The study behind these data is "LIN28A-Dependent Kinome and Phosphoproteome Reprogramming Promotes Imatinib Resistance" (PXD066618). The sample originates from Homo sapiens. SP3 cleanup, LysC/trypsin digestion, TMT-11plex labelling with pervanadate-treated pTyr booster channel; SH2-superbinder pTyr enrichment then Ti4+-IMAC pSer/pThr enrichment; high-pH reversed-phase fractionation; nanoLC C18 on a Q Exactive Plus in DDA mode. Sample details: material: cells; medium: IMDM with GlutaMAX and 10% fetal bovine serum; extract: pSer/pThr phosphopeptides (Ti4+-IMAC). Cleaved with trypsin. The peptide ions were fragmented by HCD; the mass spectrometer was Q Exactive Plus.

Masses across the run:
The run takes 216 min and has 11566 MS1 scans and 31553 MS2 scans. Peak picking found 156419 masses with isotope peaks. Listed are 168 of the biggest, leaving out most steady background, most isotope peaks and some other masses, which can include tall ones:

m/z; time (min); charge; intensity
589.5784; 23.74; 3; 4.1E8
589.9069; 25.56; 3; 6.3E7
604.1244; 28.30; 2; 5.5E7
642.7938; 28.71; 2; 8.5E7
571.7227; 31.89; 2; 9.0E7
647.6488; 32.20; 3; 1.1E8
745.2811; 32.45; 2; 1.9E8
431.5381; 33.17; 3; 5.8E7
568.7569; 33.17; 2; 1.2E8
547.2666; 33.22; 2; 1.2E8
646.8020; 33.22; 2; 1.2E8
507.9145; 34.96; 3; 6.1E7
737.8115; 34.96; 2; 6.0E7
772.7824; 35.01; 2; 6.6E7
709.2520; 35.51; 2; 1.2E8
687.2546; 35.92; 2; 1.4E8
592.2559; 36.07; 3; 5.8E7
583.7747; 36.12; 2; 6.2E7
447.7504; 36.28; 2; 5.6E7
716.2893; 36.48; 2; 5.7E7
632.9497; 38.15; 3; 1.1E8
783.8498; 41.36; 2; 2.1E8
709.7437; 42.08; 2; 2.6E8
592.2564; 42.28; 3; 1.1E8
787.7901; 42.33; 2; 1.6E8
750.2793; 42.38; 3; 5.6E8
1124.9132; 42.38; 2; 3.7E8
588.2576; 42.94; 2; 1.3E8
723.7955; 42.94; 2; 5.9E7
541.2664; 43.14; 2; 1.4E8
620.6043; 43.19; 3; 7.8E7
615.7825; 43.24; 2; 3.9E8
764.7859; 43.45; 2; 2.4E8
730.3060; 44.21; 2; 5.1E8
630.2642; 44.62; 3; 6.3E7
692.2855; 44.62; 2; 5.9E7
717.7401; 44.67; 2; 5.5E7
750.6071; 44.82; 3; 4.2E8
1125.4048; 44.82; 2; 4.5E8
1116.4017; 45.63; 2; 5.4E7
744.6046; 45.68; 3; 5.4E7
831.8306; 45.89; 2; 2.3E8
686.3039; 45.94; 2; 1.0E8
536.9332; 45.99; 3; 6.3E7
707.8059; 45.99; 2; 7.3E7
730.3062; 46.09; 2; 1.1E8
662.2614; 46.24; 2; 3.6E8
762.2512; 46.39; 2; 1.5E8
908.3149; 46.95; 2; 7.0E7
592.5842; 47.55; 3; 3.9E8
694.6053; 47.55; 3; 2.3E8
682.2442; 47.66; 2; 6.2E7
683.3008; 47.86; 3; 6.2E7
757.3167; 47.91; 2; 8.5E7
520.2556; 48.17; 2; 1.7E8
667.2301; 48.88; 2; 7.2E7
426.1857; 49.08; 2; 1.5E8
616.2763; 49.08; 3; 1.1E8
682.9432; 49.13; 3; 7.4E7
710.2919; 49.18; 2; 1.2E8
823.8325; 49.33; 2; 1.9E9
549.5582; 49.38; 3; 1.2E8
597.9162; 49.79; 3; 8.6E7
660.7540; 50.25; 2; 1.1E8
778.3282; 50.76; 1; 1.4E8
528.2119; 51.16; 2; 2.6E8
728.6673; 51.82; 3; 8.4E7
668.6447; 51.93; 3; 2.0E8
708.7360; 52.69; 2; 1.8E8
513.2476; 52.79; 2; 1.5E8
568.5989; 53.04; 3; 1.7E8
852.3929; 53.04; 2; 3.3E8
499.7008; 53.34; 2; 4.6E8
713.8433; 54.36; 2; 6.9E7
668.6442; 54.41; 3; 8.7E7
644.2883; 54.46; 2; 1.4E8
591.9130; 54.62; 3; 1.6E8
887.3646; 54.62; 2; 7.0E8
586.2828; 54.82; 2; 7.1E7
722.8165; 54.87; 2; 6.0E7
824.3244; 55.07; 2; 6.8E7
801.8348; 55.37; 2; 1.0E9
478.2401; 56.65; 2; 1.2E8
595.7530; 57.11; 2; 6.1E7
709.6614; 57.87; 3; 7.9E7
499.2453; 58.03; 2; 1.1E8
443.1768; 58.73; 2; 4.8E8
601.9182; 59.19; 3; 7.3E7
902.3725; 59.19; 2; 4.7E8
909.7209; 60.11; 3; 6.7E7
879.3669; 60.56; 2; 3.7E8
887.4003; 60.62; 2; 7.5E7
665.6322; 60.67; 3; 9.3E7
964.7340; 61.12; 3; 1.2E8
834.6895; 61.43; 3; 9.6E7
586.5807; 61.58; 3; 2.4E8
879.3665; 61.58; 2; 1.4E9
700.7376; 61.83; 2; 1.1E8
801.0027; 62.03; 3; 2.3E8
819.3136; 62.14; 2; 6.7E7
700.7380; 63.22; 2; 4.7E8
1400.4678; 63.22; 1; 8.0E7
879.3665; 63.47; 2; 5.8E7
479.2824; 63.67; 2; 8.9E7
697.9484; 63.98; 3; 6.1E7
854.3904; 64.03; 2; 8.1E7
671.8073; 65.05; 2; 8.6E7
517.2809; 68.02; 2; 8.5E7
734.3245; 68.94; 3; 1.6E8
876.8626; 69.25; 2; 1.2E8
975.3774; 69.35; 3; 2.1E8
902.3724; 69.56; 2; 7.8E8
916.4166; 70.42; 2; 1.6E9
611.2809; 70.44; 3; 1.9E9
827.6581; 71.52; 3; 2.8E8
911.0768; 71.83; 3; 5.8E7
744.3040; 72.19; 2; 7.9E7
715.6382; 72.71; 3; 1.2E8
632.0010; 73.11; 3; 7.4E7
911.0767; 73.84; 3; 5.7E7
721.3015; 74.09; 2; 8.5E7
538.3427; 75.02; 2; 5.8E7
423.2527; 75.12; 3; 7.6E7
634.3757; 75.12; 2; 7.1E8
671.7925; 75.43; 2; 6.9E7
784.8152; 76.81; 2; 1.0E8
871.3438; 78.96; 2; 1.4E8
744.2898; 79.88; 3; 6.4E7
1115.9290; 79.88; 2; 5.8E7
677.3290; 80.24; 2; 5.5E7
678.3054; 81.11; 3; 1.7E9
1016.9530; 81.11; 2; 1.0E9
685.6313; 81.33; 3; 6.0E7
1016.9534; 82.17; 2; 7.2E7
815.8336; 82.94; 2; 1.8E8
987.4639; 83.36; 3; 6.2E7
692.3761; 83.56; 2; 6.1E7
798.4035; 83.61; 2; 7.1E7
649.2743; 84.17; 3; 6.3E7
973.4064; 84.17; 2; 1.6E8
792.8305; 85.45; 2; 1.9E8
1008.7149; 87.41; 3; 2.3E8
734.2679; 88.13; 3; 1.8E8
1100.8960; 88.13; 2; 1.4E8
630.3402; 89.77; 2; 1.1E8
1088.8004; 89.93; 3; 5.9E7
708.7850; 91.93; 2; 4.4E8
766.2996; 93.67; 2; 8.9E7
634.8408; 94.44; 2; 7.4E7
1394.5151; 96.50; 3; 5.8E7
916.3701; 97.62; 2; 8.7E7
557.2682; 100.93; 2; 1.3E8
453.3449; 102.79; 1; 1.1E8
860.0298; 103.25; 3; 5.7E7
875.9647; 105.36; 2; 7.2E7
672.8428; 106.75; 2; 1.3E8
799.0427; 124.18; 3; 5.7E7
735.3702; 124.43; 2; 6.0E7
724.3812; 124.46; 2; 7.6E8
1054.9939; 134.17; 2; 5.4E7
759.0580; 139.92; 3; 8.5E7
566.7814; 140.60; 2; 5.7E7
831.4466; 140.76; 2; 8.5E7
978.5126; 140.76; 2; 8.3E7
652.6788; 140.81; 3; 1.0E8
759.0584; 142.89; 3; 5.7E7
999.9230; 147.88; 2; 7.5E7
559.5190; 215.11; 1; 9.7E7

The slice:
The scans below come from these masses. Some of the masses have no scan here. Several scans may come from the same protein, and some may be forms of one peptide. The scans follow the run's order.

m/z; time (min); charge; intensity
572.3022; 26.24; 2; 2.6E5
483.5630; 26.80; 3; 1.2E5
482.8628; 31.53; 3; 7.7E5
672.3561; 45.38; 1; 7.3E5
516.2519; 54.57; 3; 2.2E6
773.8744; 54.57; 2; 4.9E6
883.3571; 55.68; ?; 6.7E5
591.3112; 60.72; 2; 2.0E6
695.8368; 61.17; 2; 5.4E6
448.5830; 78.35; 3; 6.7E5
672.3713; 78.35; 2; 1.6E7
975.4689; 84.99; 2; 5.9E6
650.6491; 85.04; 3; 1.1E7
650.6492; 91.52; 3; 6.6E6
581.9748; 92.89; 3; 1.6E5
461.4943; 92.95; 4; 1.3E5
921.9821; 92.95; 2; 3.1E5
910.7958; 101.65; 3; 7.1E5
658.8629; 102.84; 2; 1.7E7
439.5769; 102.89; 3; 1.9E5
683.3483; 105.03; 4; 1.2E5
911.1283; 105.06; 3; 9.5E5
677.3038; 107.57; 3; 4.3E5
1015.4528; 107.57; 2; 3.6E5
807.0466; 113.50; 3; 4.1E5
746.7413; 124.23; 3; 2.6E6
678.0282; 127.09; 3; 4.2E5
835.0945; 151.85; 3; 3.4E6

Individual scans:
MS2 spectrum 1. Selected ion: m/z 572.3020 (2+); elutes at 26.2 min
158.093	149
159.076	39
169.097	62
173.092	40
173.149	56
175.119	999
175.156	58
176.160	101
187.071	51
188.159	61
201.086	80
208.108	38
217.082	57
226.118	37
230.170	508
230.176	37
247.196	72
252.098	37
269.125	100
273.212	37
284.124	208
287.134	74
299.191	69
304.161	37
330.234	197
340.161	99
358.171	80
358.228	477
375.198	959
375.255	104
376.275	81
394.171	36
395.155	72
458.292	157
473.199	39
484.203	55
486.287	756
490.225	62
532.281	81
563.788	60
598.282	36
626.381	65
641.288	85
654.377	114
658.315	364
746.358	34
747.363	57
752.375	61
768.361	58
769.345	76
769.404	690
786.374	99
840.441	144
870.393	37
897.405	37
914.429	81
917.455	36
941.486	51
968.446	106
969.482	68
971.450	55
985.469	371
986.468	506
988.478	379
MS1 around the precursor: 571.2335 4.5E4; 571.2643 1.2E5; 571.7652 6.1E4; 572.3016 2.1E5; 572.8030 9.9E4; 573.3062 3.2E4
Candidate: (tmt)-QQPADAER
How sure: 0.99
Fragment annotation: 158.093 -> y1-NH3, 159.076 -> int(AD-CO), 169.097 -> int(PA), 173.092 -> int(AE-CO), 175.119 -> y1, 187.071 -> int(AD), 201.086 -> int(AE), 226.118 -> int(QP), 230.170 -> tag ion, 284.124 -> int(PAD), 287.134 -> y2-NH3, 304.161 -> y2, 330.234 -> a1, 358.171 -> y3-NH3, 358.228 -> b1, 375.198 -> y3, 458.292 -> a2, 473.199 -> y4-NH3, 484.203 -> int(PADAE), 486.287 -> b2, 490.225 -> y4, 563.788 -> p-NH3^2, 626.381 -> a4, 641.288 -> y6-NH3, 654.377 -> b4, 658.315 -> y6, 752.375 -> b5-NH3, 768.361 -> y7-H2O, 769.345 -> y7-NH3, 769.404 -> b5, 786.374 -> y7, 840.441 -> b6, 941.486 -> a7, 969.482 -> b7

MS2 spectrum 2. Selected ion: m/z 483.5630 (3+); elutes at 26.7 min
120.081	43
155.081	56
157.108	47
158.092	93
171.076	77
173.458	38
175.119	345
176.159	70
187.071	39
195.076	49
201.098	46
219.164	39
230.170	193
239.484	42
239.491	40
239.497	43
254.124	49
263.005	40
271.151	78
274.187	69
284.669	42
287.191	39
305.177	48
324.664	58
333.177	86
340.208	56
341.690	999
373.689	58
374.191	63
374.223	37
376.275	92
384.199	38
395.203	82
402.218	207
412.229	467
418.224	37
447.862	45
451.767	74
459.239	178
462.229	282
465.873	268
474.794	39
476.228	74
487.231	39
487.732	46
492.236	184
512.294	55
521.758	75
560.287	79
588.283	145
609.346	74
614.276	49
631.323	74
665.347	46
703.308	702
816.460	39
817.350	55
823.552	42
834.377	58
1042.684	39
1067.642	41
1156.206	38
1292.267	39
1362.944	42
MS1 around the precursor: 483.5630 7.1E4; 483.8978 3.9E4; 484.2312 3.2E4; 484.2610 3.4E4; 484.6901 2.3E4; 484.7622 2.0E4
Candidate: (tmt)-GDGEDNRPGM(ox)R
How sure: 0.98
Fragment annotation: 157.108 -> y1-H2O, 158.092 -> y1-NH3, 175.119 -> y1, 230.170 -> tag ion, 287.191 -> b1, 341.690 -> y6-CH4SO^2, 373.689 -> y6^2, 374.223 -> a2, 402.218 -> b2, 412.229 -> y4-CH4SO, 459.239 -> b3, 462.229 -> p-CH4SO^3, 476.228 -> y4, 487.231 -> b7^2, 487.732 -> b7^2 13C, 560.287 -> a4, 588.283 -> b4, 703.308 -> b5, 817.350 -> b6

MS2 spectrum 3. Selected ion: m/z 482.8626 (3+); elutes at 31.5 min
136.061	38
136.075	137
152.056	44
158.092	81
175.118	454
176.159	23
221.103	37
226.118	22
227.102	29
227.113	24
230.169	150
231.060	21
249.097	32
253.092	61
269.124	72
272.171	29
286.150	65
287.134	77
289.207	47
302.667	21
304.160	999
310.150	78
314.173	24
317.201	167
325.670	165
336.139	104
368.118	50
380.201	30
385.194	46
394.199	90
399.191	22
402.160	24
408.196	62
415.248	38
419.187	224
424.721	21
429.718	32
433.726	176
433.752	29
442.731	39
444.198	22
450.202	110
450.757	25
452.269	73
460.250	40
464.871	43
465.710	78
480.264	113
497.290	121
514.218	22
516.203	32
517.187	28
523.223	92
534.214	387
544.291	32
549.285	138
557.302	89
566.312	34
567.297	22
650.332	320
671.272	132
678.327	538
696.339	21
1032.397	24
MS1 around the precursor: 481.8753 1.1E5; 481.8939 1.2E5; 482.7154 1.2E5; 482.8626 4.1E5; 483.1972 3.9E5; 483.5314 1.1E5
Candidate: (tmt)-SYS(ph)EHDDER
How sure: 0.99
Fragment annotation: 136.075 -> Imm-Y, 158.092 -> y1-NH3, 175.118 -> y1, 230.169 -> tag ion, 231.060 -> int(DD), 253.092 -> int(HD), 286.150 -> y2-H2O, 287.134 -> y2-NH3, 289.207 -> a1, 304.160 -> y2, 317.201 -> b1, 336.139 -> y5^2, 368.118 -> int(HDD), 402.160 -> y3-NH3, 408.196 -> b5-H3PO4^2, 419.187 -> y3, 450.202 -> p-H3PO4^3, 452.269 -> a2, 465.710 -> b6-H3PO4^2, 480.264 -> b2, 516.203 -> y4-H2O, 517.187 -> y4-NH3, 523.223 -> b7-H3PO4^2, 534.214 -> y4, 549.285 -> b3-H3PO4, 671.272 -> y5, 678.327 -> b4-H3PO4, 1032.397 -> y8-H3PO4

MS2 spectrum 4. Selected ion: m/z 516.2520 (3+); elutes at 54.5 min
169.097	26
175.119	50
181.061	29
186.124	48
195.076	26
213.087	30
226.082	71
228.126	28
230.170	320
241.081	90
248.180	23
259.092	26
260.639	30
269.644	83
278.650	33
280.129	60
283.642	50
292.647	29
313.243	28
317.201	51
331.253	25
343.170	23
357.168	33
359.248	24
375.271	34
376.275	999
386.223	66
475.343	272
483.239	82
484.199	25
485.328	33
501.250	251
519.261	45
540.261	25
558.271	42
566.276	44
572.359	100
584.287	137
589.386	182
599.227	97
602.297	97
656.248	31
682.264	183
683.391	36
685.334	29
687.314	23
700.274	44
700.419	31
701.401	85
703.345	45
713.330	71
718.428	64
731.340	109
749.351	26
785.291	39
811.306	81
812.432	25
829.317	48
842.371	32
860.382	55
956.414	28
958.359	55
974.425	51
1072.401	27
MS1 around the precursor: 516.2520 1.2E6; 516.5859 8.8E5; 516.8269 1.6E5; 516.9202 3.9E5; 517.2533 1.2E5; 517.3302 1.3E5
Candidate: (tmt)-SS(ph)DTEENVK(tmt)
How sure: 0.95
Fragment annotation: 230.170 -> tag ion, 241.081 -> int(EE-H2O), 259.092 -> int(EE), 317.201 -> b1, 359.248 -> y1-NH3, 376.275 -> y1, 386.223 -> b2-H3PO4, 475.343 -> y2, 484.199 -> b2, 501.250 -> b3-H3PO4, 572.359 -> y3-NH3, 589.386 -> y3, 599.227 -> b3, 602.297 -> b4-H3PO4, 682.264 -> b4-H2O, 700.274 -> b4, 700.419 -> y4-H2O, 701.401 -> y4-NH3, 718.428 -> y4, 731.340 -> b5-H3PO4, 811.306 -> b5-H2O, 829.317 -> b5, 860.382 -> b6-H3PO4, 958.359 -> b6, 974.425 -> b7-H3PO4, 1072.401 -> b7

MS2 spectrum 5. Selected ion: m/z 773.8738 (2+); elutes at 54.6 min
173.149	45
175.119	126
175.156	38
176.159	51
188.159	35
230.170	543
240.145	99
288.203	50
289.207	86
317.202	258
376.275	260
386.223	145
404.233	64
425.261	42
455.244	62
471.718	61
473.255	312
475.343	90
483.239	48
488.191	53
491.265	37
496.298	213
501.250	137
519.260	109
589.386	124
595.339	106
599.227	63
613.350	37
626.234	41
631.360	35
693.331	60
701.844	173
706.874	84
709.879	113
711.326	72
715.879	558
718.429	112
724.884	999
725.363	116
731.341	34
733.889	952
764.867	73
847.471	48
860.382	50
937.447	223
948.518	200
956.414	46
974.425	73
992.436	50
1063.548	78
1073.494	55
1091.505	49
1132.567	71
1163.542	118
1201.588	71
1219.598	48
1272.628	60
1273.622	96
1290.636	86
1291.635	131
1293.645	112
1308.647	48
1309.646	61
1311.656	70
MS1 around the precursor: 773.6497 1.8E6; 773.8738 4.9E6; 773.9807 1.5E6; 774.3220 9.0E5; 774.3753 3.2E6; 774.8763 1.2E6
The same neutral mass as scan 4, at another charge and at about the same time. The peaks in common include scan 4's b1, b3, y1, y2, y3 and y4.
Candidate: (tmt)-SS(ph)DTEENVK(tmt)
How sure: 0.95
Fragment annotation: 230.170 -> tag ion, 289.207 -> a1, 317.202 -> b1, 376.275 -> y1, 386.223 -> b2-H3PO4, 475.343 -> y2, 501.250 -> b3-H3PO4, 589.386 -> y3, 599.227 -> b3, 718.429 -> y4, 724.884 -> p-H3PO4^2, 731.341 -> b5-H3PO4, 764.867 -> p-H2O^2, 847.471 -> y5, 860.382 -> b6-H3PO4, 948.518 -> y6, 974.425 -> b7-H3PO4, 1063.548 -> y7, 1073.494 -> b8-H3PO4, 1132.567 -> y8-H3PO4

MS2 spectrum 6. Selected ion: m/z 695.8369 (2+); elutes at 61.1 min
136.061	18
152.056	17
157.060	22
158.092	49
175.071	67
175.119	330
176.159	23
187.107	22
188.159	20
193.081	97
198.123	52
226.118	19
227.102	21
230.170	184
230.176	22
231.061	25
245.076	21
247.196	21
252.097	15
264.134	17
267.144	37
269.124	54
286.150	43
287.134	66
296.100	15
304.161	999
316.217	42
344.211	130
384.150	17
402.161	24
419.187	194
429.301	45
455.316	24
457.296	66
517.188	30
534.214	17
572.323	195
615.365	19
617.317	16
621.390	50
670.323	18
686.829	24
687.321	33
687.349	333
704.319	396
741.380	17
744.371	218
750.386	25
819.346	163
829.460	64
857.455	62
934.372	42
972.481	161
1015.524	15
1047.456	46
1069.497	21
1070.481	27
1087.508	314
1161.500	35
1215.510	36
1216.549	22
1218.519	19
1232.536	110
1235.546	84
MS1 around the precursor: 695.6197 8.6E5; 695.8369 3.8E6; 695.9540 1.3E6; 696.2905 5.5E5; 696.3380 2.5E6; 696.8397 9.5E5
Candidate: (tmt)-NLDDGIDDER
How sure: 0.99
Fragment annotation: 158.092 -> y1-NH3, 175.119 -> y1, 230.170 -> tag ion, 231.061 -> int(DD), 245.076 -> int(DE), 286.150 -> y2-H2O, 287.134 -> y2-NH3, 304.161 -> y2, 316.217 -> a1, 344.211 -> b1, 402.161 -> y3-NH3, 419.187 -> y3, 429.301 -> a2, 457.296 -> b2, 517.188 -> y4-NH3, 534.214 -> y4, 572.323 -> b3, 670.323 -> b4-NH3, 686.829 -> p-H2O^2, 687.321 -> p-NH3^2, 687.349 -> b4, 704.319 -> y6, 744.371 -> b5, 819.346 -> y7, 829.460 -> a6, 857.455 -> b6, 934.372 -> y8, 972.481 -> b7, 1047.456 -> y9, 1069.497 -> b8-H2O, 1070.481 -> b8-NH3, 1087.508 -> b8, 1216.549 -> b9

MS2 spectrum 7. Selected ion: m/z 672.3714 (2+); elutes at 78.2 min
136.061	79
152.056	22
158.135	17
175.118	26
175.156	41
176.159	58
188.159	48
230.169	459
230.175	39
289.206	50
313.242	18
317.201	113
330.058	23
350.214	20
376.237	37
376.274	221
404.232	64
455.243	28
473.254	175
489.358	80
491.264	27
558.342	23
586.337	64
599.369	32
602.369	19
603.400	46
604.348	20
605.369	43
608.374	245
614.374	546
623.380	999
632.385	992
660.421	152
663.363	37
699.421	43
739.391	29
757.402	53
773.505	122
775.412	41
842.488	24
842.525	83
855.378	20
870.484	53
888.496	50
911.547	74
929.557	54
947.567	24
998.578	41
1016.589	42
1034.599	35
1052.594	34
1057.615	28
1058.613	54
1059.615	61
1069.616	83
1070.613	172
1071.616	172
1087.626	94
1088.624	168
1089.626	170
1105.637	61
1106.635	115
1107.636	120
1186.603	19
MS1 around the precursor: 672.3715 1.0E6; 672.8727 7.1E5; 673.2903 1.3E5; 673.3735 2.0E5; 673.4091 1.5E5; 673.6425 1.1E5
Candidate: (tmt)-SSS(ph)LGNLK(tmt)
How sure: 0.99
Fragment annotation: 230.169 -> tag ion, 289.206 -> a1, 317.201 -> b1, 376.237 -> a2, 376.274 -> y1, 404.232 -> b2, 473.254 -> b3-H3PO4, 489.358 -> y2, 586.337 -> b4-H3PO4, 603.400 -> y3, 623.380 -> p-H3PO4^2, 660.421 -> y4, 663.363 -> p-H2O^2, 757.402 -> b6-H3PO4, 773.505 -> y5, 842.525 -> y6-H3PO4, 855.378 -> b6, 870.484 -> b7-H3PO4, 929.557 -> y7-H3PO4

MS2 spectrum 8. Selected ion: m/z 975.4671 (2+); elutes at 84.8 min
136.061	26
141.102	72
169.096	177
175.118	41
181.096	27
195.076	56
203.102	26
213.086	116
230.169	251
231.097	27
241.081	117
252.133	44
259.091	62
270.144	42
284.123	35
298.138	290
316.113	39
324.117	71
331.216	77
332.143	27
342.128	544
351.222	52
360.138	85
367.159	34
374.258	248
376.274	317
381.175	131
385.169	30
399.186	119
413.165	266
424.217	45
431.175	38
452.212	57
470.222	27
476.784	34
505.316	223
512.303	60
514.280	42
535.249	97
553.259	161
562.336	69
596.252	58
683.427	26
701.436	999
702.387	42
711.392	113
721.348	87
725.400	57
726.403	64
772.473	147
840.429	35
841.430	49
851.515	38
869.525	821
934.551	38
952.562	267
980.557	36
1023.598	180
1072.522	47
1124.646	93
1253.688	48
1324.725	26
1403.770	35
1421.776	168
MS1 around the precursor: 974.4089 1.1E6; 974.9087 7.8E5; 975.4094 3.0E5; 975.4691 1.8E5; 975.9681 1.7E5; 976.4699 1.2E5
Candidate: (ac)-SETAPAETAT(ph)PAPVEK(tmt)
How sure: 0.99
Fragment annotation: 141.102 -> int(AP-CO), 169.096 -> int(AP), 230.169 -> tag ion, 231.097 -> a2, 241.081 -> b2-H2O, 252.133 -> int(TAP-H2O), 259.091 -> b2, 270.144 -> int(TAP), 298.138 -> int(PAE), 332.143 -> a3, 342.128 -> b3-H2O, 360.138 -> b3, 376.274 -> y1, 399.186 -> int(ETAP), 413.165 -> b4-H2O, 431.175 -> b4, 470.222 -> int(PAETA), 505.316 -> y2, 512.303 -> y8-H3PO4^2, 683.427 -> y4-H2O, 701.436 -> y4, 711.392 -> y12-H3PO4^2, 772.473 -> y5, 851.515 -> y6-H2O, 869.525 -> y6, 952.562 -> y7-H3PO4, 1023.598 -> y8-H3PO4, 1124.646 -> y9-H3PO4, 1253.688 -> y10-H3PO4, 1324.725 -> y11-H3PO4, 1421.776 -> y12-H3PO4

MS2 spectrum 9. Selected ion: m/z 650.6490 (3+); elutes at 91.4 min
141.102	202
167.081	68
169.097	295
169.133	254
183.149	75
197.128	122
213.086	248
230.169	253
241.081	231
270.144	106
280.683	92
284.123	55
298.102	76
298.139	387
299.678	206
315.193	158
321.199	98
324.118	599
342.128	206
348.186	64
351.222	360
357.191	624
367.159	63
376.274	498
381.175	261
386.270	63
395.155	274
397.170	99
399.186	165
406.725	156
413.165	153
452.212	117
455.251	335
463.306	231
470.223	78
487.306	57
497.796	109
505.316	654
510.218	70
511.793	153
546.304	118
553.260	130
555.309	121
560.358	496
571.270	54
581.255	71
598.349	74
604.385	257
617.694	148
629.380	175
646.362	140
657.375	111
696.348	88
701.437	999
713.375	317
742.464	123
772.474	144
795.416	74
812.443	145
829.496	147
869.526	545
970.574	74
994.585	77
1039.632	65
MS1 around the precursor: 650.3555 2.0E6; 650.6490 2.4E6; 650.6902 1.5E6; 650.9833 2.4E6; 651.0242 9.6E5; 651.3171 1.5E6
Same neutral mass as scan 8, in a different charge state, but 7 min later. A modification may sit on another residue here, which would move the fragments between the two sites. Recurring here: scan 8's y1, y2, y4, y5 and y6.
Candidate: (ac)-SET(ph)APAETATPAPVEK(tmt)
How sure: 0.50
Alternatives: (ac)-S(ph)ETAPAETATPAPVEK(tmt), probability 0.45
The doubt is over which residue is modified.
Fragment annotation (best match): 230.169 -> tag ion, 241.081 -> b2-H2O, 270.144 -> int(ATP), 298.139 -> int(PAE), 342.128 -> b3-H3PO4, 351.222 -> y4^2, 376.274 -> y1, 399.186 -> int(PAET), 413.165 -> b4-H3PO4, 470.223 -> int(PAETA), 487.306 -> y2-H2O, 505.316 -> y2, 510.218 -> b5-H3PO4, 571.270 -> int(PAETAT), 581.255 -> b6-H3PO4, 604.385 -> y3, 701.437 -> y4, 772.474 -> y5, 869.526 -> y6, 970.574 -> y7

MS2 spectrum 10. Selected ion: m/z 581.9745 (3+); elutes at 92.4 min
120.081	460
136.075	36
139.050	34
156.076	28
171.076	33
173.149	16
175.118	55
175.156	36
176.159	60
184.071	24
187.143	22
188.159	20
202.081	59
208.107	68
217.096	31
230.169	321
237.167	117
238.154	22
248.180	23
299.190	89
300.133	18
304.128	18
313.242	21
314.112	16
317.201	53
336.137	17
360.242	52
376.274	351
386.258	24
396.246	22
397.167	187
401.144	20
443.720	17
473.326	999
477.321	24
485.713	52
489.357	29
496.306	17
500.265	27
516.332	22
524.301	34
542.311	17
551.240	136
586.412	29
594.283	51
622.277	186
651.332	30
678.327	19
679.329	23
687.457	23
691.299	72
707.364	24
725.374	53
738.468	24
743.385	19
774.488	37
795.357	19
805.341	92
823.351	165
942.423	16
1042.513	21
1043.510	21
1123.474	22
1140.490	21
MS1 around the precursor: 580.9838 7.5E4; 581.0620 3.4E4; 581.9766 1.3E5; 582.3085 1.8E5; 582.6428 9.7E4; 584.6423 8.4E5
Candidate: (tmt)-S(ph)PGASNFSTLPK(tmt)
How sure: 0.99
Fragment annotation: 120.081 -> Imm-F, 184.071 -> int(SN-H2O), 202.081 -> int(SN), 230.169 -> tag ion, 237.167 -> y2^2, 376.274 -> y1, 396.246 -> b2-H3PO4, 397.167 -> b1, 473.326 -> y2, 524.301 -> b4-H3PO4, 551.240 -> b3, 586.412 -> y3, 594.283 -> a4, 622.277 -> b4, 687.457 -> y4, 691.299 -> b5-H2O, 725.374 -> b6-H3PO4, 774.488 -> y5, 795.357 -> a6, 805.341 -> b6-H2O, 823.351 -> b6, 1140.490 -> b9-H2O

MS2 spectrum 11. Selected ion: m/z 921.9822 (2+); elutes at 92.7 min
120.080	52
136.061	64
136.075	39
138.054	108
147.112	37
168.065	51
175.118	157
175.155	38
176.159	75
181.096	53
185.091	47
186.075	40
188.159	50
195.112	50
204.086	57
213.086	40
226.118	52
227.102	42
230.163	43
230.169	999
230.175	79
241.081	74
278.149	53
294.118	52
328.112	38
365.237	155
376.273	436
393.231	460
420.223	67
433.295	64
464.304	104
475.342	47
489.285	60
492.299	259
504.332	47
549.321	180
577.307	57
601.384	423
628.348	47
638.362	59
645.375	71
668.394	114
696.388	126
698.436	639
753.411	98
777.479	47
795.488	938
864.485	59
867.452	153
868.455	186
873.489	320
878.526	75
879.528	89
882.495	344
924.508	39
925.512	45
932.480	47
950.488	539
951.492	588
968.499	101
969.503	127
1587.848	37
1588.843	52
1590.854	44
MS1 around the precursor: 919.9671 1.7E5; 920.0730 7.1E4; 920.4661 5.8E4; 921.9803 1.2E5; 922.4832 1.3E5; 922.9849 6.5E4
Candidate: (tmt)-YVGFGNT(ph)PPPQK(tmt)
How sure: 0.99
Fragment annotation: 120.080 -> Imm-F, 136.075 -> Imm-Y, 195.112 -> int(PP), 226.118 -> int(PQ), 230.169 -> tag ion, 365.237 -> a1, 376.273 -> y1, 393.231 -> b1, 420.223 -> int(PPPQ), 464.304 -> a2, 492.299 -> b2, 504.332 -> y2, 549.321 -> b3, 601.384 -> y3, 668.394 -> a4, 696.388 -> b4, 698.436 -> y4, 753.411 -> b5, 795.488 -> y5, 867.452 -> b6, 878.526 -> y6-H3PO4, 950.488 -> b7-H3PO4, 951.492 -> b7-H3PO4 13C

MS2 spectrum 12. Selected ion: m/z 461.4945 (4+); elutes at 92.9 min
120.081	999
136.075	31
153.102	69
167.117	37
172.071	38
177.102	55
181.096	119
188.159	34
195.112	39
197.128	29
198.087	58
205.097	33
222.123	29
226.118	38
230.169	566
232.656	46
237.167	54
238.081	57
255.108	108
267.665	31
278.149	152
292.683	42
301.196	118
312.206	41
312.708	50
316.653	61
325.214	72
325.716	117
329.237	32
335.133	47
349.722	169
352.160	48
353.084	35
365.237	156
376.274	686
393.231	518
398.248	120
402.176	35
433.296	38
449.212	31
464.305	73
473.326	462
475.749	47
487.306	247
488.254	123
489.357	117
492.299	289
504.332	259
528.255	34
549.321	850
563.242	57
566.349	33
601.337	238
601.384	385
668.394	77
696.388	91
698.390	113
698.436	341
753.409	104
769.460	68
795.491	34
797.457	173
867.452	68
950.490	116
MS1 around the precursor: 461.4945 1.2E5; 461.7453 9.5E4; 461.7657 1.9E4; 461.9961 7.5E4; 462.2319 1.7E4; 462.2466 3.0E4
Same neutral mass as scan 11, at another charge and at about the same time. Recurring here: scan 11's b4, b5, b6, y1, y2, y3, y4 and y5.
Candidate: (tmt)-YVGFGNT(ph)PPPQK(tmt)
How sure: 0.99
Fragment annotation: 120.081 -> Imm-F, 136.075 -> Imm-Y, 167.117 -> int(PP-CO), 172.071 -> int(GN), 177.102 -> int(GF-CO), 195.112 -> int(PP), 205.097 -> int(GF), 226.118 -> int(PQ), 230.169 -> tag ion, 292.683 -> y3-NH3^2, 301.196 -> y3^2, 349.722 -> y4^2, 353.084 -> int(GNT(ph)), 365.237 -> a1, 376.274 -> y1, 393.231 -> b1, 398.248 -> y5^2, 464.305 -> a2, 487.306 -> y2-NH3, 492.299 -> b2, 504.332 -> y2, 549.321 -> b3, 601.384 -> y3, 668.394 -> a4, 696.388 -> b4, 698.436 -> y4, 753.409 -> b5, 795.491 -> y5, 867.452 -> b6, 950.490 -> b7-H3PO4

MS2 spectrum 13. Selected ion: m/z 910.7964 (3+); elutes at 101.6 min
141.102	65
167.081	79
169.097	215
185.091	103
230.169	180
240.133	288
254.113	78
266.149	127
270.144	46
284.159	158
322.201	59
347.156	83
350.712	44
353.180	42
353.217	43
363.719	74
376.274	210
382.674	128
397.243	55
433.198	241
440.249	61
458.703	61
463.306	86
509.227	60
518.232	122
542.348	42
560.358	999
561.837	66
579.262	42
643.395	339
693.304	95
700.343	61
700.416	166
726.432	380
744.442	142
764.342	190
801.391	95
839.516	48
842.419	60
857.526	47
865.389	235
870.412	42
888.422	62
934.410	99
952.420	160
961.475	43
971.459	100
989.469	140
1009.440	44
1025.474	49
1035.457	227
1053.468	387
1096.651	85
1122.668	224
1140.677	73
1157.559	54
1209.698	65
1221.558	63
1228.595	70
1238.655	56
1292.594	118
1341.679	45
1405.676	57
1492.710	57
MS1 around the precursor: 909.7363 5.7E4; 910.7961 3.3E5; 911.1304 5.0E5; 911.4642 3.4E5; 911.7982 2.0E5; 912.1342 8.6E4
Candidate: (tmt)-DSM(ox)NATSTPAALSPSVLTT(ph)PSK(tmt)
How sure: 0.98
Fragment annotation: 141.102 -> int(PA-CO), 167.081 -> int(SP-H2O), 169.097 -> int(PA), 185.091 -> int(SP), 230.169 -> tag ion, 240.133 -> int(PAA), 266.149 -> int(PSV-H2O), 270.144 -> int(TPA), 284.159 -> int(PSV), 322.201 -> y4-H3PO4^2, 353.217 -> int(PAAL), 376.274 -> y1, 397.243 -> int(PSVL), 440.249 -> int(PAALS), 463.306 -> y2, 542.348 -> y3-H2O, 560.358 -> y3, 579.262 -> b3, 643.395 -> y4-H3PO4, 693.304 -> b4, 700.343 -> b5-CH4SO, 744.442 -> y5-H3PO4, 764.342 -> b5, 801.391 -> b6-CH4SO, 842.419 -> y5, 857.526 -> y6-H3PO4, 865.389 -> b6, 888.422 -> b7-CH4SO, 934.410 -> b7-H2O, 952.420 -> b7, 989.469 -> b8-CH4SO, 1025.474 -> a8, 1035.457 -> b8-H2O, 1053.468 -> b8, 1140.677 -> y9-H3PO4, 1157.559 -> b10-CH4SO, 1221.558 -> b10, 1228.595 -> b11-CH4SO, 1238.655 -> y9, 1292.594 -> b11, 1341.679 -> b12-CH4SO, 1405.676 -> b12, 1492.710 -> b13

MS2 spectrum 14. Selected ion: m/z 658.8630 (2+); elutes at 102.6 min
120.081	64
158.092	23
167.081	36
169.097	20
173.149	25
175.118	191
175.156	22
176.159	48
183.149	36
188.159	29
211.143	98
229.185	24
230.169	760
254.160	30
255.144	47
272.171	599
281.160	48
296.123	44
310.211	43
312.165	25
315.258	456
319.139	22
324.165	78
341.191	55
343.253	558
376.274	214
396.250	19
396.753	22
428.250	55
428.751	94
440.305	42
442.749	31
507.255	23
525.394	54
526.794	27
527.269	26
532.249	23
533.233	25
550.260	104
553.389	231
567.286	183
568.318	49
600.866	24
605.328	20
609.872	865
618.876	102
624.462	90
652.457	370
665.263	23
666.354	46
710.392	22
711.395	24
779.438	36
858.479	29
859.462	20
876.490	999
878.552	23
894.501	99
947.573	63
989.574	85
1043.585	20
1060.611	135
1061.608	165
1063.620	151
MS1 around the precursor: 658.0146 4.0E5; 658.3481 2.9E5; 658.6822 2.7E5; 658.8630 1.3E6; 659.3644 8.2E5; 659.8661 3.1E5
Candidate: (tmt)-LPLVPES(ph)PR
How sure: 0.99
Fragment annotation: 158.092 -> y1-NH3, 175.118 -> y1, 183.149 -> int(PL-CO), 211.143 -> int(PL), 230.169 -> tag ion, 254.160 -> y2-H2O, 255.144 -> y2-NH3, 272.171 -> y2, 310.211 -> int(PLV), 315.258 -> a1, 341.191 -> y3-H3PO4, 343.253 -> b1, 440.305 -> b2, 525.394 -> a3, 553.389 -> b3, 567.286 -> y5-H3PO4, 609.872 -> p-H3PO4^2, 624.462 -> a4, 652.457 -> b4, 665.263 -> y5, 666.354 -> y6-H3PO4, 779.438 -> y7-H3PO4, 876.490 -> y8-H3PO4, 878.552 -> b6, 947.573 -> b7-H3PO4

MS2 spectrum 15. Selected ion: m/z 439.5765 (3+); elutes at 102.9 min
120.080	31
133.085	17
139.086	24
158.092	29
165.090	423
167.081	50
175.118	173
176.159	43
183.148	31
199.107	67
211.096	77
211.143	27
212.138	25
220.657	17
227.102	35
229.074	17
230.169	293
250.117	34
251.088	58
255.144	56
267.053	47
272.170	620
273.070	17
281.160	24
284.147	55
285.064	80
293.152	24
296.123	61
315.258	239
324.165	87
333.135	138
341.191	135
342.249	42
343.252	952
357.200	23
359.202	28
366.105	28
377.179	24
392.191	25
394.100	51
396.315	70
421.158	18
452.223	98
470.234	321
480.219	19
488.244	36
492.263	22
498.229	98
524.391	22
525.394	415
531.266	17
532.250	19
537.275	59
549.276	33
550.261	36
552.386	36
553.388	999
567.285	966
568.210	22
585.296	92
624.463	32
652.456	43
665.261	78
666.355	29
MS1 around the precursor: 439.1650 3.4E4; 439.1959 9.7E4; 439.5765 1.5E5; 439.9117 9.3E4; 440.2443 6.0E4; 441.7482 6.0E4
The same neutral mass as scan 14, at another charge and at about the same time. The peaks in common include scan 14's b1, b3, b4, y1, y2 and y5.
Candidate: (tmt)-LPLVPES(ph)PR
How sure: 0.99
Fragment annotation: 158.092 -> y1-NH3, 175.118 -> y1, 183.148 -> int(PL-CO), 199.107 -> int(PE-CO), 211.143 -> int(PL), 227.102 -> int(PE), 230.169 -> tag ion, 255.144 -> y2-NH3, 272.170 -> y2, 284.147 -> y5-H3PO4^2, 315.258 -> a1, 333.135 -> y5^2, 341.191 -> y3-H3PO4, 343.252 -> b1, 394.100 -> int(PES(ph)), 421.158 -> y3-H2O, 470.234 -> y4-H3PO4, 525.394 -> a3, 553.388 -> b3, 567.285 -> y5-H3PO4, 568.210 -> y4, 624.463 -> a4, 652.456 -> b4, 665.261 -> y5, 666.355 -> y6-H3PO4

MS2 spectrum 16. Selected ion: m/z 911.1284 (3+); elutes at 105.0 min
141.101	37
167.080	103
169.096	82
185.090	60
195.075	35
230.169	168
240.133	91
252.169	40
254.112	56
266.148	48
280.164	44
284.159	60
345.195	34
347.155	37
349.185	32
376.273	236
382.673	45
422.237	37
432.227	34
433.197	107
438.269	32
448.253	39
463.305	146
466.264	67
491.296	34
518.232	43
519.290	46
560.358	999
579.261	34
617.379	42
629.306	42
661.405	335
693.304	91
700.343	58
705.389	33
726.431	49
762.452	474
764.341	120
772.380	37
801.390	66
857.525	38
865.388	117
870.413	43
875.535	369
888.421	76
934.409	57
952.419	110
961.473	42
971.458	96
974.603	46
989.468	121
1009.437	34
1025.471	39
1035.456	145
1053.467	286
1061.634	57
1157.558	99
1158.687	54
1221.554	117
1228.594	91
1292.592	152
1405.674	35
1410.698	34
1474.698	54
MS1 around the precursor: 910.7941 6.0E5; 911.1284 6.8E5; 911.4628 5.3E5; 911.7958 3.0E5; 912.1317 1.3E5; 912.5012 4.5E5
Candidate: (tmt)-DSM(ox)NATSTPAALS(ph)PSVLTTPSK(tmt) as its M+1 isotope
How sure: 0.99
Fragment annotation: 141.101 -> int(PA-CO), 167.080 -> int(PS-H2O), 169.096 -> int(PA), 185.090 -> int(PS), 230.169 -> tag ion, 240.133 -> int(PAA), 266.148 -> int(PSV-H2O), 284.159 -> int(PSV), 345.195 -> b1, 376.273 -> y1, 432.227 -> b2, 438.269 -> y6^2, 463.305 -> y2, 560.358 -> y3, 579.261 -> b3, 629.306 -> b4-CH4SO, 661.405 -> y4, 693.304 -> b4, 700.343 -> b5-CH4SO, 762.452 -> y5, 764.341 -> b5, 801.390 -> b6-CH4SO, 857.525 -> y6-H2O, 865.388 -> b6, 875.535 -> y6, 888.421 -> b7-CH4SO, 934.409 -> b7-H2O, 952.419 -> b7, 974.603 -> y7, 989.468 -> b8-CH4SO, 1025.471 -> a8, 1035.456 -> b8-H2O, 1053.467 -> b8, 1061.634 -> y8, 1157.558 -> b10-CH4SO, 1158.687 -> y9, 1221.554 -> b10, 1228.594 -> b11-CH4SO, 1292.592 -> b11, 1405.674 -> b12, 1474.698 -> b13-H3PO4

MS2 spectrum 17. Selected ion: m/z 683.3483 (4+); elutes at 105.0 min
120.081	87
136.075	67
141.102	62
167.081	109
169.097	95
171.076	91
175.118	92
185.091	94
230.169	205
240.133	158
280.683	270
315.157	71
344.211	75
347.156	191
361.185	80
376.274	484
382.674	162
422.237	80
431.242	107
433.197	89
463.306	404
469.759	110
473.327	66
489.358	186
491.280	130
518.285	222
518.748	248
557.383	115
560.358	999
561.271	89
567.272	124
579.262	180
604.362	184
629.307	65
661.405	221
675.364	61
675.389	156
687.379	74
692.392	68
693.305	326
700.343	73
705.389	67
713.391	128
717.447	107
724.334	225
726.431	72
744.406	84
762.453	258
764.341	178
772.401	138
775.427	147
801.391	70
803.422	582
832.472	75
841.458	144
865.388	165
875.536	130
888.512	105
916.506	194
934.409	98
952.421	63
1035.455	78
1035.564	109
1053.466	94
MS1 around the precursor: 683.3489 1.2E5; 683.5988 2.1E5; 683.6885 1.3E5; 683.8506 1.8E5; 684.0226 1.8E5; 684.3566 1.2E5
Same neutral mass as scan 13, in a different charge state, but 3 min later. A modification may sit on another residue here, which would move the fragments between the two sites. Recurring here: scan 13's b4, b5, b6, b7, b8, y1, y2 and y3.
Candidate: (tmt)-DSM(ox)NATSTPAALS(ph)PSVLTTPSK(tmt)
How sure: 0.80
Alternatives: (tmt)-DSM(ox)NATSTPAALSPS(ph)VLTTPSK(tmt), probability 0.15
The doubt is over which residue is modified.
Fragment annotation (best match): 230.169 -> tag ion, 240.133 -> int(PAA), 280.683 -> y3^2, 376.274 -> y1, 463.306 -> y2, 560.358 -> y3, 579.262 -> b3, 629.307 -> b4-CH4SO, 661.405 -> y4, 693.305 -> b4, 700.343 -> b5-CH4SO, 762.453 -> y5, 764.341 -> b5, 801.391 -> b6-CH4SO, 865.388 -> b6, 875.536 -> y6, 934.409 -> b7-H2O, 952.421 -> b7, 1035.455 -> b8-H2O, 1053.466 -> b8

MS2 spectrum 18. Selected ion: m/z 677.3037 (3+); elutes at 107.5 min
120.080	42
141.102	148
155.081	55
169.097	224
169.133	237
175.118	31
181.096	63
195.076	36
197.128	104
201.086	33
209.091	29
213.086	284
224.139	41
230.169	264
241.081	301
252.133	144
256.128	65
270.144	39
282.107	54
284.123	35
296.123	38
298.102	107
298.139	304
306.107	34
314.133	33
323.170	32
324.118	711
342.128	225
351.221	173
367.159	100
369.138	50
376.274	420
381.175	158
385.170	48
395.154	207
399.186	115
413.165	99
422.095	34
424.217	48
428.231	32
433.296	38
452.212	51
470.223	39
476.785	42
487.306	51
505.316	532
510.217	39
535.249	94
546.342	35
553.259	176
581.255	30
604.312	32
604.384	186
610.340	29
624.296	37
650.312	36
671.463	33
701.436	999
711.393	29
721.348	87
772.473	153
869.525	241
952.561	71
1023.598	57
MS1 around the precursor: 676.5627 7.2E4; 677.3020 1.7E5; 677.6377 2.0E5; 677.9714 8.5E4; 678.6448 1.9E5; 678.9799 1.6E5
Against scan 8, the neutral mass is about 79.97 Da heavier. Recurring here: scan 8's y1, y2, y4, y5 and y6.
Candidate: (ac)-S(ph)ETAPAETAT(ph)PAPVEK(tmt)
How sure: 0.85
Alternatives: (ac)-SET(ph)APAETAT(ph)PAPVEK(tmt), probability 0.15
The doubt is over which residue is modified.
Fragment annotation (best match): 141.102 -> int(AP-CO), 169.097 -> int(AP), 169.133 -> int(PV-CO), 197.128 -> int(PV), 201.086 -> int(AE), 230.169 -> tag ion, 241.081 -> b2-H3PO4, 252.133 -> int(TAP-H2O), 270.144 -> int(TAP), 298.139 -> int(PAE), 342.128 -> b3-H3PO4, 351.221 -> y4^2, 376.274 -> y1, 399.186 -> int(ETAP), 413.165 -> b4-H3PO4, 422.095 -> b3-H2O, 470.223 -> int(PAETA), 476.785 -> y7-H3PO4^2, 487.306 -> y2-H2O, 505.316 -> y2, 510.217 -> b5-H3PO4, 581.255 -> b6-H3PO4, 604.384 -> y3, 701.436 -> y4, 711.393 -> y12-H3PO4^2, 772.473 -> y5, 869.525 -> y6, 952.561 -> y7-H3PO4, 1023.598 -> y8-H3PO4

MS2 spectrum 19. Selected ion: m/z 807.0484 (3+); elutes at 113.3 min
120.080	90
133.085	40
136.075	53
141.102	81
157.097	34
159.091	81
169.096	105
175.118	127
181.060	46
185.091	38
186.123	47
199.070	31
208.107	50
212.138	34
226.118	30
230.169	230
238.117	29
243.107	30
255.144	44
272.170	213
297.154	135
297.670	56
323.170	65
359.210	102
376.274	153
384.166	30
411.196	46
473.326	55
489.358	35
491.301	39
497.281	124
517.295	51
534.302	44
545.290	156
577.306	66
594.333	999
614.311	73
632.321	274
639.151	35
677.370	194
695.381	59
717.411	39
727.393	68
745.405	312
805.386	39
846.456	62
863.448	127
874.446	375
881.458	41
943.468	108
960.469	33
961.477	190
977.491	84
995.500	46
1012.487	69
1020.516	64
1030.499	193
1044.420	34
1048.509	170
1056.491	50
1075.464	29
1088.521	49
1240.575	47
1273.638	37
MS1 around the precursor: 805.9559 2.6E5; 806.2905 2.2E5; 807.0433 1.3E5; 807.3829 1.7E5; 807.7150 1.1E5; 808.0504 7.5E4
Candidate: (tmt)-EWSLESSPAQNWT(ph)PPQPR
How sure: 0.90
Alternatives: (tmt)-EWSLESS(ph)PAQNWTPPQPR, probability 0.05
The doubt is over which residue is modified.
Fragment annotation (best match): 141.102 -> int(PA-CO), 157.097 -> int(SP-CO), 159.091 -> Imm-W, 169.096 -> int(PA), 175.118 -> y1, 185.091 -> int(SP), 226.118 -> int(PQ), 230.169 -> tag ion, 243.107 -> int(QN), 255.144 -> y2-NH3, 272.170 -> y2, 297.154 -> int(PAQ), 297.670 -> y5^2, 323.170 -> int(PPQ), 359.210 -> b1, 411.196 -> int(PAQN), 497.281 -> y4, 517.295 -> a2, 545.290 -> b2, 577.306 -> y5-NH3, 594.333 -> y5, 614.311 -> b3-H2O, 632.321 -> b3, 677.370 -> y6-H3PO4, 717.411 -> a4, 727.393 -> b4-H2O, 745.405 -> b4, 846.456 -> a5, 863.448 -> y7-H3PO4, 874.446 -> b5, 943.468 -> b6-H2O, 961.477 -> b6, 977.491 -> y8-H3PO4, 1020.516 -> a7, 1030.499 -> b7-H2O, 1048.509 -> b7, 1075.464 -> y8, 1273.638 -> y11-H3PO4

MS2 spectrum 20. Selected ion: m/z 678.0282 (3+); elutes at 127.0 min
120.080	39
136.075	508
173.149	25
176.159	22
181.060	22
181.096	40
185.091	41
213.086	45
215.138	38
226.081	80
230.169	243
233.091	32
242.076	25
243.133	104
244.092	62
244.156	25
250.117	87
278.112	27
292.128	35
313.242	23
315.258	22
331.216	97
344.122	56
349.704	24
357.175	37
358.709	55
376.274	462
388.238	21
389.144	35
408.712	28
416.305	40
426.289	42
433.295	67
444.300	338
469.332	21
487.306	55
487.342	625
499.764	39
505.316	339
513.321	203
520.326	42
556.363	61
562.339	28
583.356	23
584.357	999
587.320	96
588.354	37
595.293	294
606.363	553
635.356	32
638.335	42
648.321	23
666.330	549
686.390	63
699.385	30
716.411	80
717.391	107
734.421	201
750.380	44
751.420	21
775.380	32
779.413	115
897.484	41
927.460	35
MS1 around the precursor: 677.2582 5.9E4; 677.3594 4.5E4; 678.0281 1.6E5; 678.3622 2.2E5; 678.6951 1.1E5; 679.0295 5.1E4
Candidate: (tmt)-TIC(triox)AILENYQTEK(tmt)
How sure: 0.90
Fragment annotation: 136.075 -> Imm-Y, 215.138 -> int(LE-CO), 226.081 -> int(EN-H2O), 230.169 -> tag ion, 243.133 -> int(LE), 244.092 -> int(EN), 244.156 -> y2-H2O^2, 250.117 -> int(NY-CO), 278.112 -> int(NY), 292.128 -> int(YQ), 331.216 -> b1, 357.175 -> int(LEN), 358.709 -> y4-H2O^2, 376.274 -> y1, 416.305 -> a2, 426.289 -> b2-H2O, 444.300 -> b2, 487.306 -> y2-H2O, 505.316 -> y2, 588.354 -> y3-H2O, 595.293 -> b3, 606.363 -> y3, 638.335 -> a4, 648.321 -> b4-H2O, 666.330 -> b4, 716.411 -> y4-H2O, 717.391 -> y4-NH3, 734.421 -> y4, 751.420 -> a5, 779.413 -> b5, 897.484 -> y5

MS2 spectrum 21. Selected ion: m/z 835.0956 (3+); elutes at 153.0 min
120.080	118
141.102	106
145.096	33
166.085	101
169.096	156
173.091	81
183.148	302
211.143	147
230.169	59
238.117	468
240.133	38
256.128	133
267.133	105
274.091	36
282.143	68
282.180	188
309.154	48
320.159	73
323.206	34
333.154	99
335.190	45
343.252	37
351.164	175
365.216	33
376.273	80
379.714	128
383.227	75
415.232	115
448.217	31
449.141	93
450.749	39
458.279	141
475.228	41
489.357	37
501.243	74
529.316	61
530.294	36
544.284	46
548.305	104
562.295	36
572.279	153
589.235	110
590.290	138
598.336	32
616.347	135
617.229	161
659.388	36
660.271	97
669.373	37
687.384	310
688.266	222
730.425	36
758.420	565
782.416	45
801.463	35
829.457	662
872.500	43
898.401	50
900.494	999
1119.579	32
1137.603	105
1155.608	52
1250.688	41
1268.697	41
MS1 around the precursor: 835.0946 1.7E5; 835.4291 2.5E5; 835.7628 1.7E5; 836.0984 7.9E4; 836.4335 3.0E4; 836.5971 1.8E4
Candidate: unknown

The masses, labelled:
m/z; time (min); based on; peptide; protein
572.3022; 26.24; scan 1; (tmt)-QQPADAER; PABPC1 (or a close relative)
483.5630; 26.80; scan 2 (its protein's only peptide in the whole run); (tmt)-GDGEDNRPGM(ox)R; MKLN1 (rests on one peptide)
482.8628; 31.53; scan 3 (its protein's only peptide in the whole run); (tmt)-SYS(ph)EHDDER; NXF1 (rests on one peptide)
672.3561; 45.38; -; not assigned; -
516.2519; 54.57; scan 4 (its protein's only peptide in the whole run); (tmt)-SS(ph)DTEENVK(tmt); MYC (rests on one peptide)
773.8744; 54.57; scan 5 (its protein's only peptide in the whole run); (tmt)-SS(ph)DTEENVK(tmt); MYC (rests on one peptide)
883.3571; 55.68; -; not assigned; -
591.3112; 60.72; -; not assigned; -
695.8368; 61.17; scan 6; (tmt)-NLDDGIDDER; PABPC1 (or a close relative)
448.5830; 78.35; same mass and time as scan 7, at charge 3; (tmt)-SSS(ph)LGNLK(tmt); PPFIBP1
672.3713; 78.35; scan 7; (tmt)-SSS(ph)LGNLK(tmt); PPFIBP1
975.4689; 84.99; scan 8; (ac)-SETAPAETAT(ph)PAPVEK(tmt); H1-5
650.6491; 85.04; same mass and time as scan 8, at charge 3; (ac)-SETAPAETAT(ph)PAPVEK(tmt); H1-5
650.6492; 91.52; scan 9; (ac)-SET(ph)APAETATPAPVEK(tmt) (site uncertain); H1-5
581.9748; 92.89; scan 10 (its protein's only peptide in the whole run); (tmt)-S(ph)PGASNFSTLPK(tmt); USP15 (rests on one peptide)
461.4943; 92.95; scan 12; (tmt)-YVGFGNT(ph)PPPQK(tmt); ARFGAP1
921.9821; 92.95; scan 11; (tmt)-YVGFGNT(ph)PPPQK(tmt); ARFGAP1
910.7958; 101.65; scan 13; (tmt)-DSM(ox)NATSTPAALSPSVLTT(ph)PSK(tmt); HIRA
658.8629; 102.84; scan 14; (tmt)-LPLVPES(ph)PR; ZC3HC1
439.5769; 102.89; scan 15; (tmt)-LPLVPES(ph)PR; ZC3HC1
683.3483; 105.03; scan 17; (tmt)-DSM(ox)NATSTPAALS(ph)PSVLTTPSK(tmt) (site uncertain); HIRA
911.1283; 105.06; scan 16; (tmt)-DSM(ox)NATSTPAALS(ph)PSVLTTPSK(tmt) as its M+1 isotope; HIRA
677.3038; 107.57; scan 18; (ac)-S(ph)ETAPAETAT(ph)PAPVEK(tmt) (site uncertain); H1-5
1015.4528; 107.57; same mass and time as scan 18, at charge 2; (ac)-S(ph)ETAPAETAT(ph)PAPVEK(tmt) (site uncertain); H1-5
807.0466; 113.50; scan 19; (tmt)-EWSLESSPAQNWT(ph)PPQPR (site uncertain); ARFGAP1
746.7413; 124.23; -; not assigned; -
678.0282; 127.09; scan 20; (tmt)-TIC(triox)AILENYQTEK(tmt); SARS1
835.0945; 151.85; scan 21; not assigned; -

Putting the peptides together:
- Scans 1 and 6: 2 peptides of Polyadenylate-binding protein 1 (PABPC1, P11940). These scans cover residues 60-67 and 300-309 of its 636 residues. Each could also come from a close relative.
- Scans 11, 12 and 19: 2 peptides of ADP-ribosylation factor GTPase-activating protein 1 (ARFGAP1, Q8N6T3). These scans cover residues 123-140 and 183-194 of its 406 residues.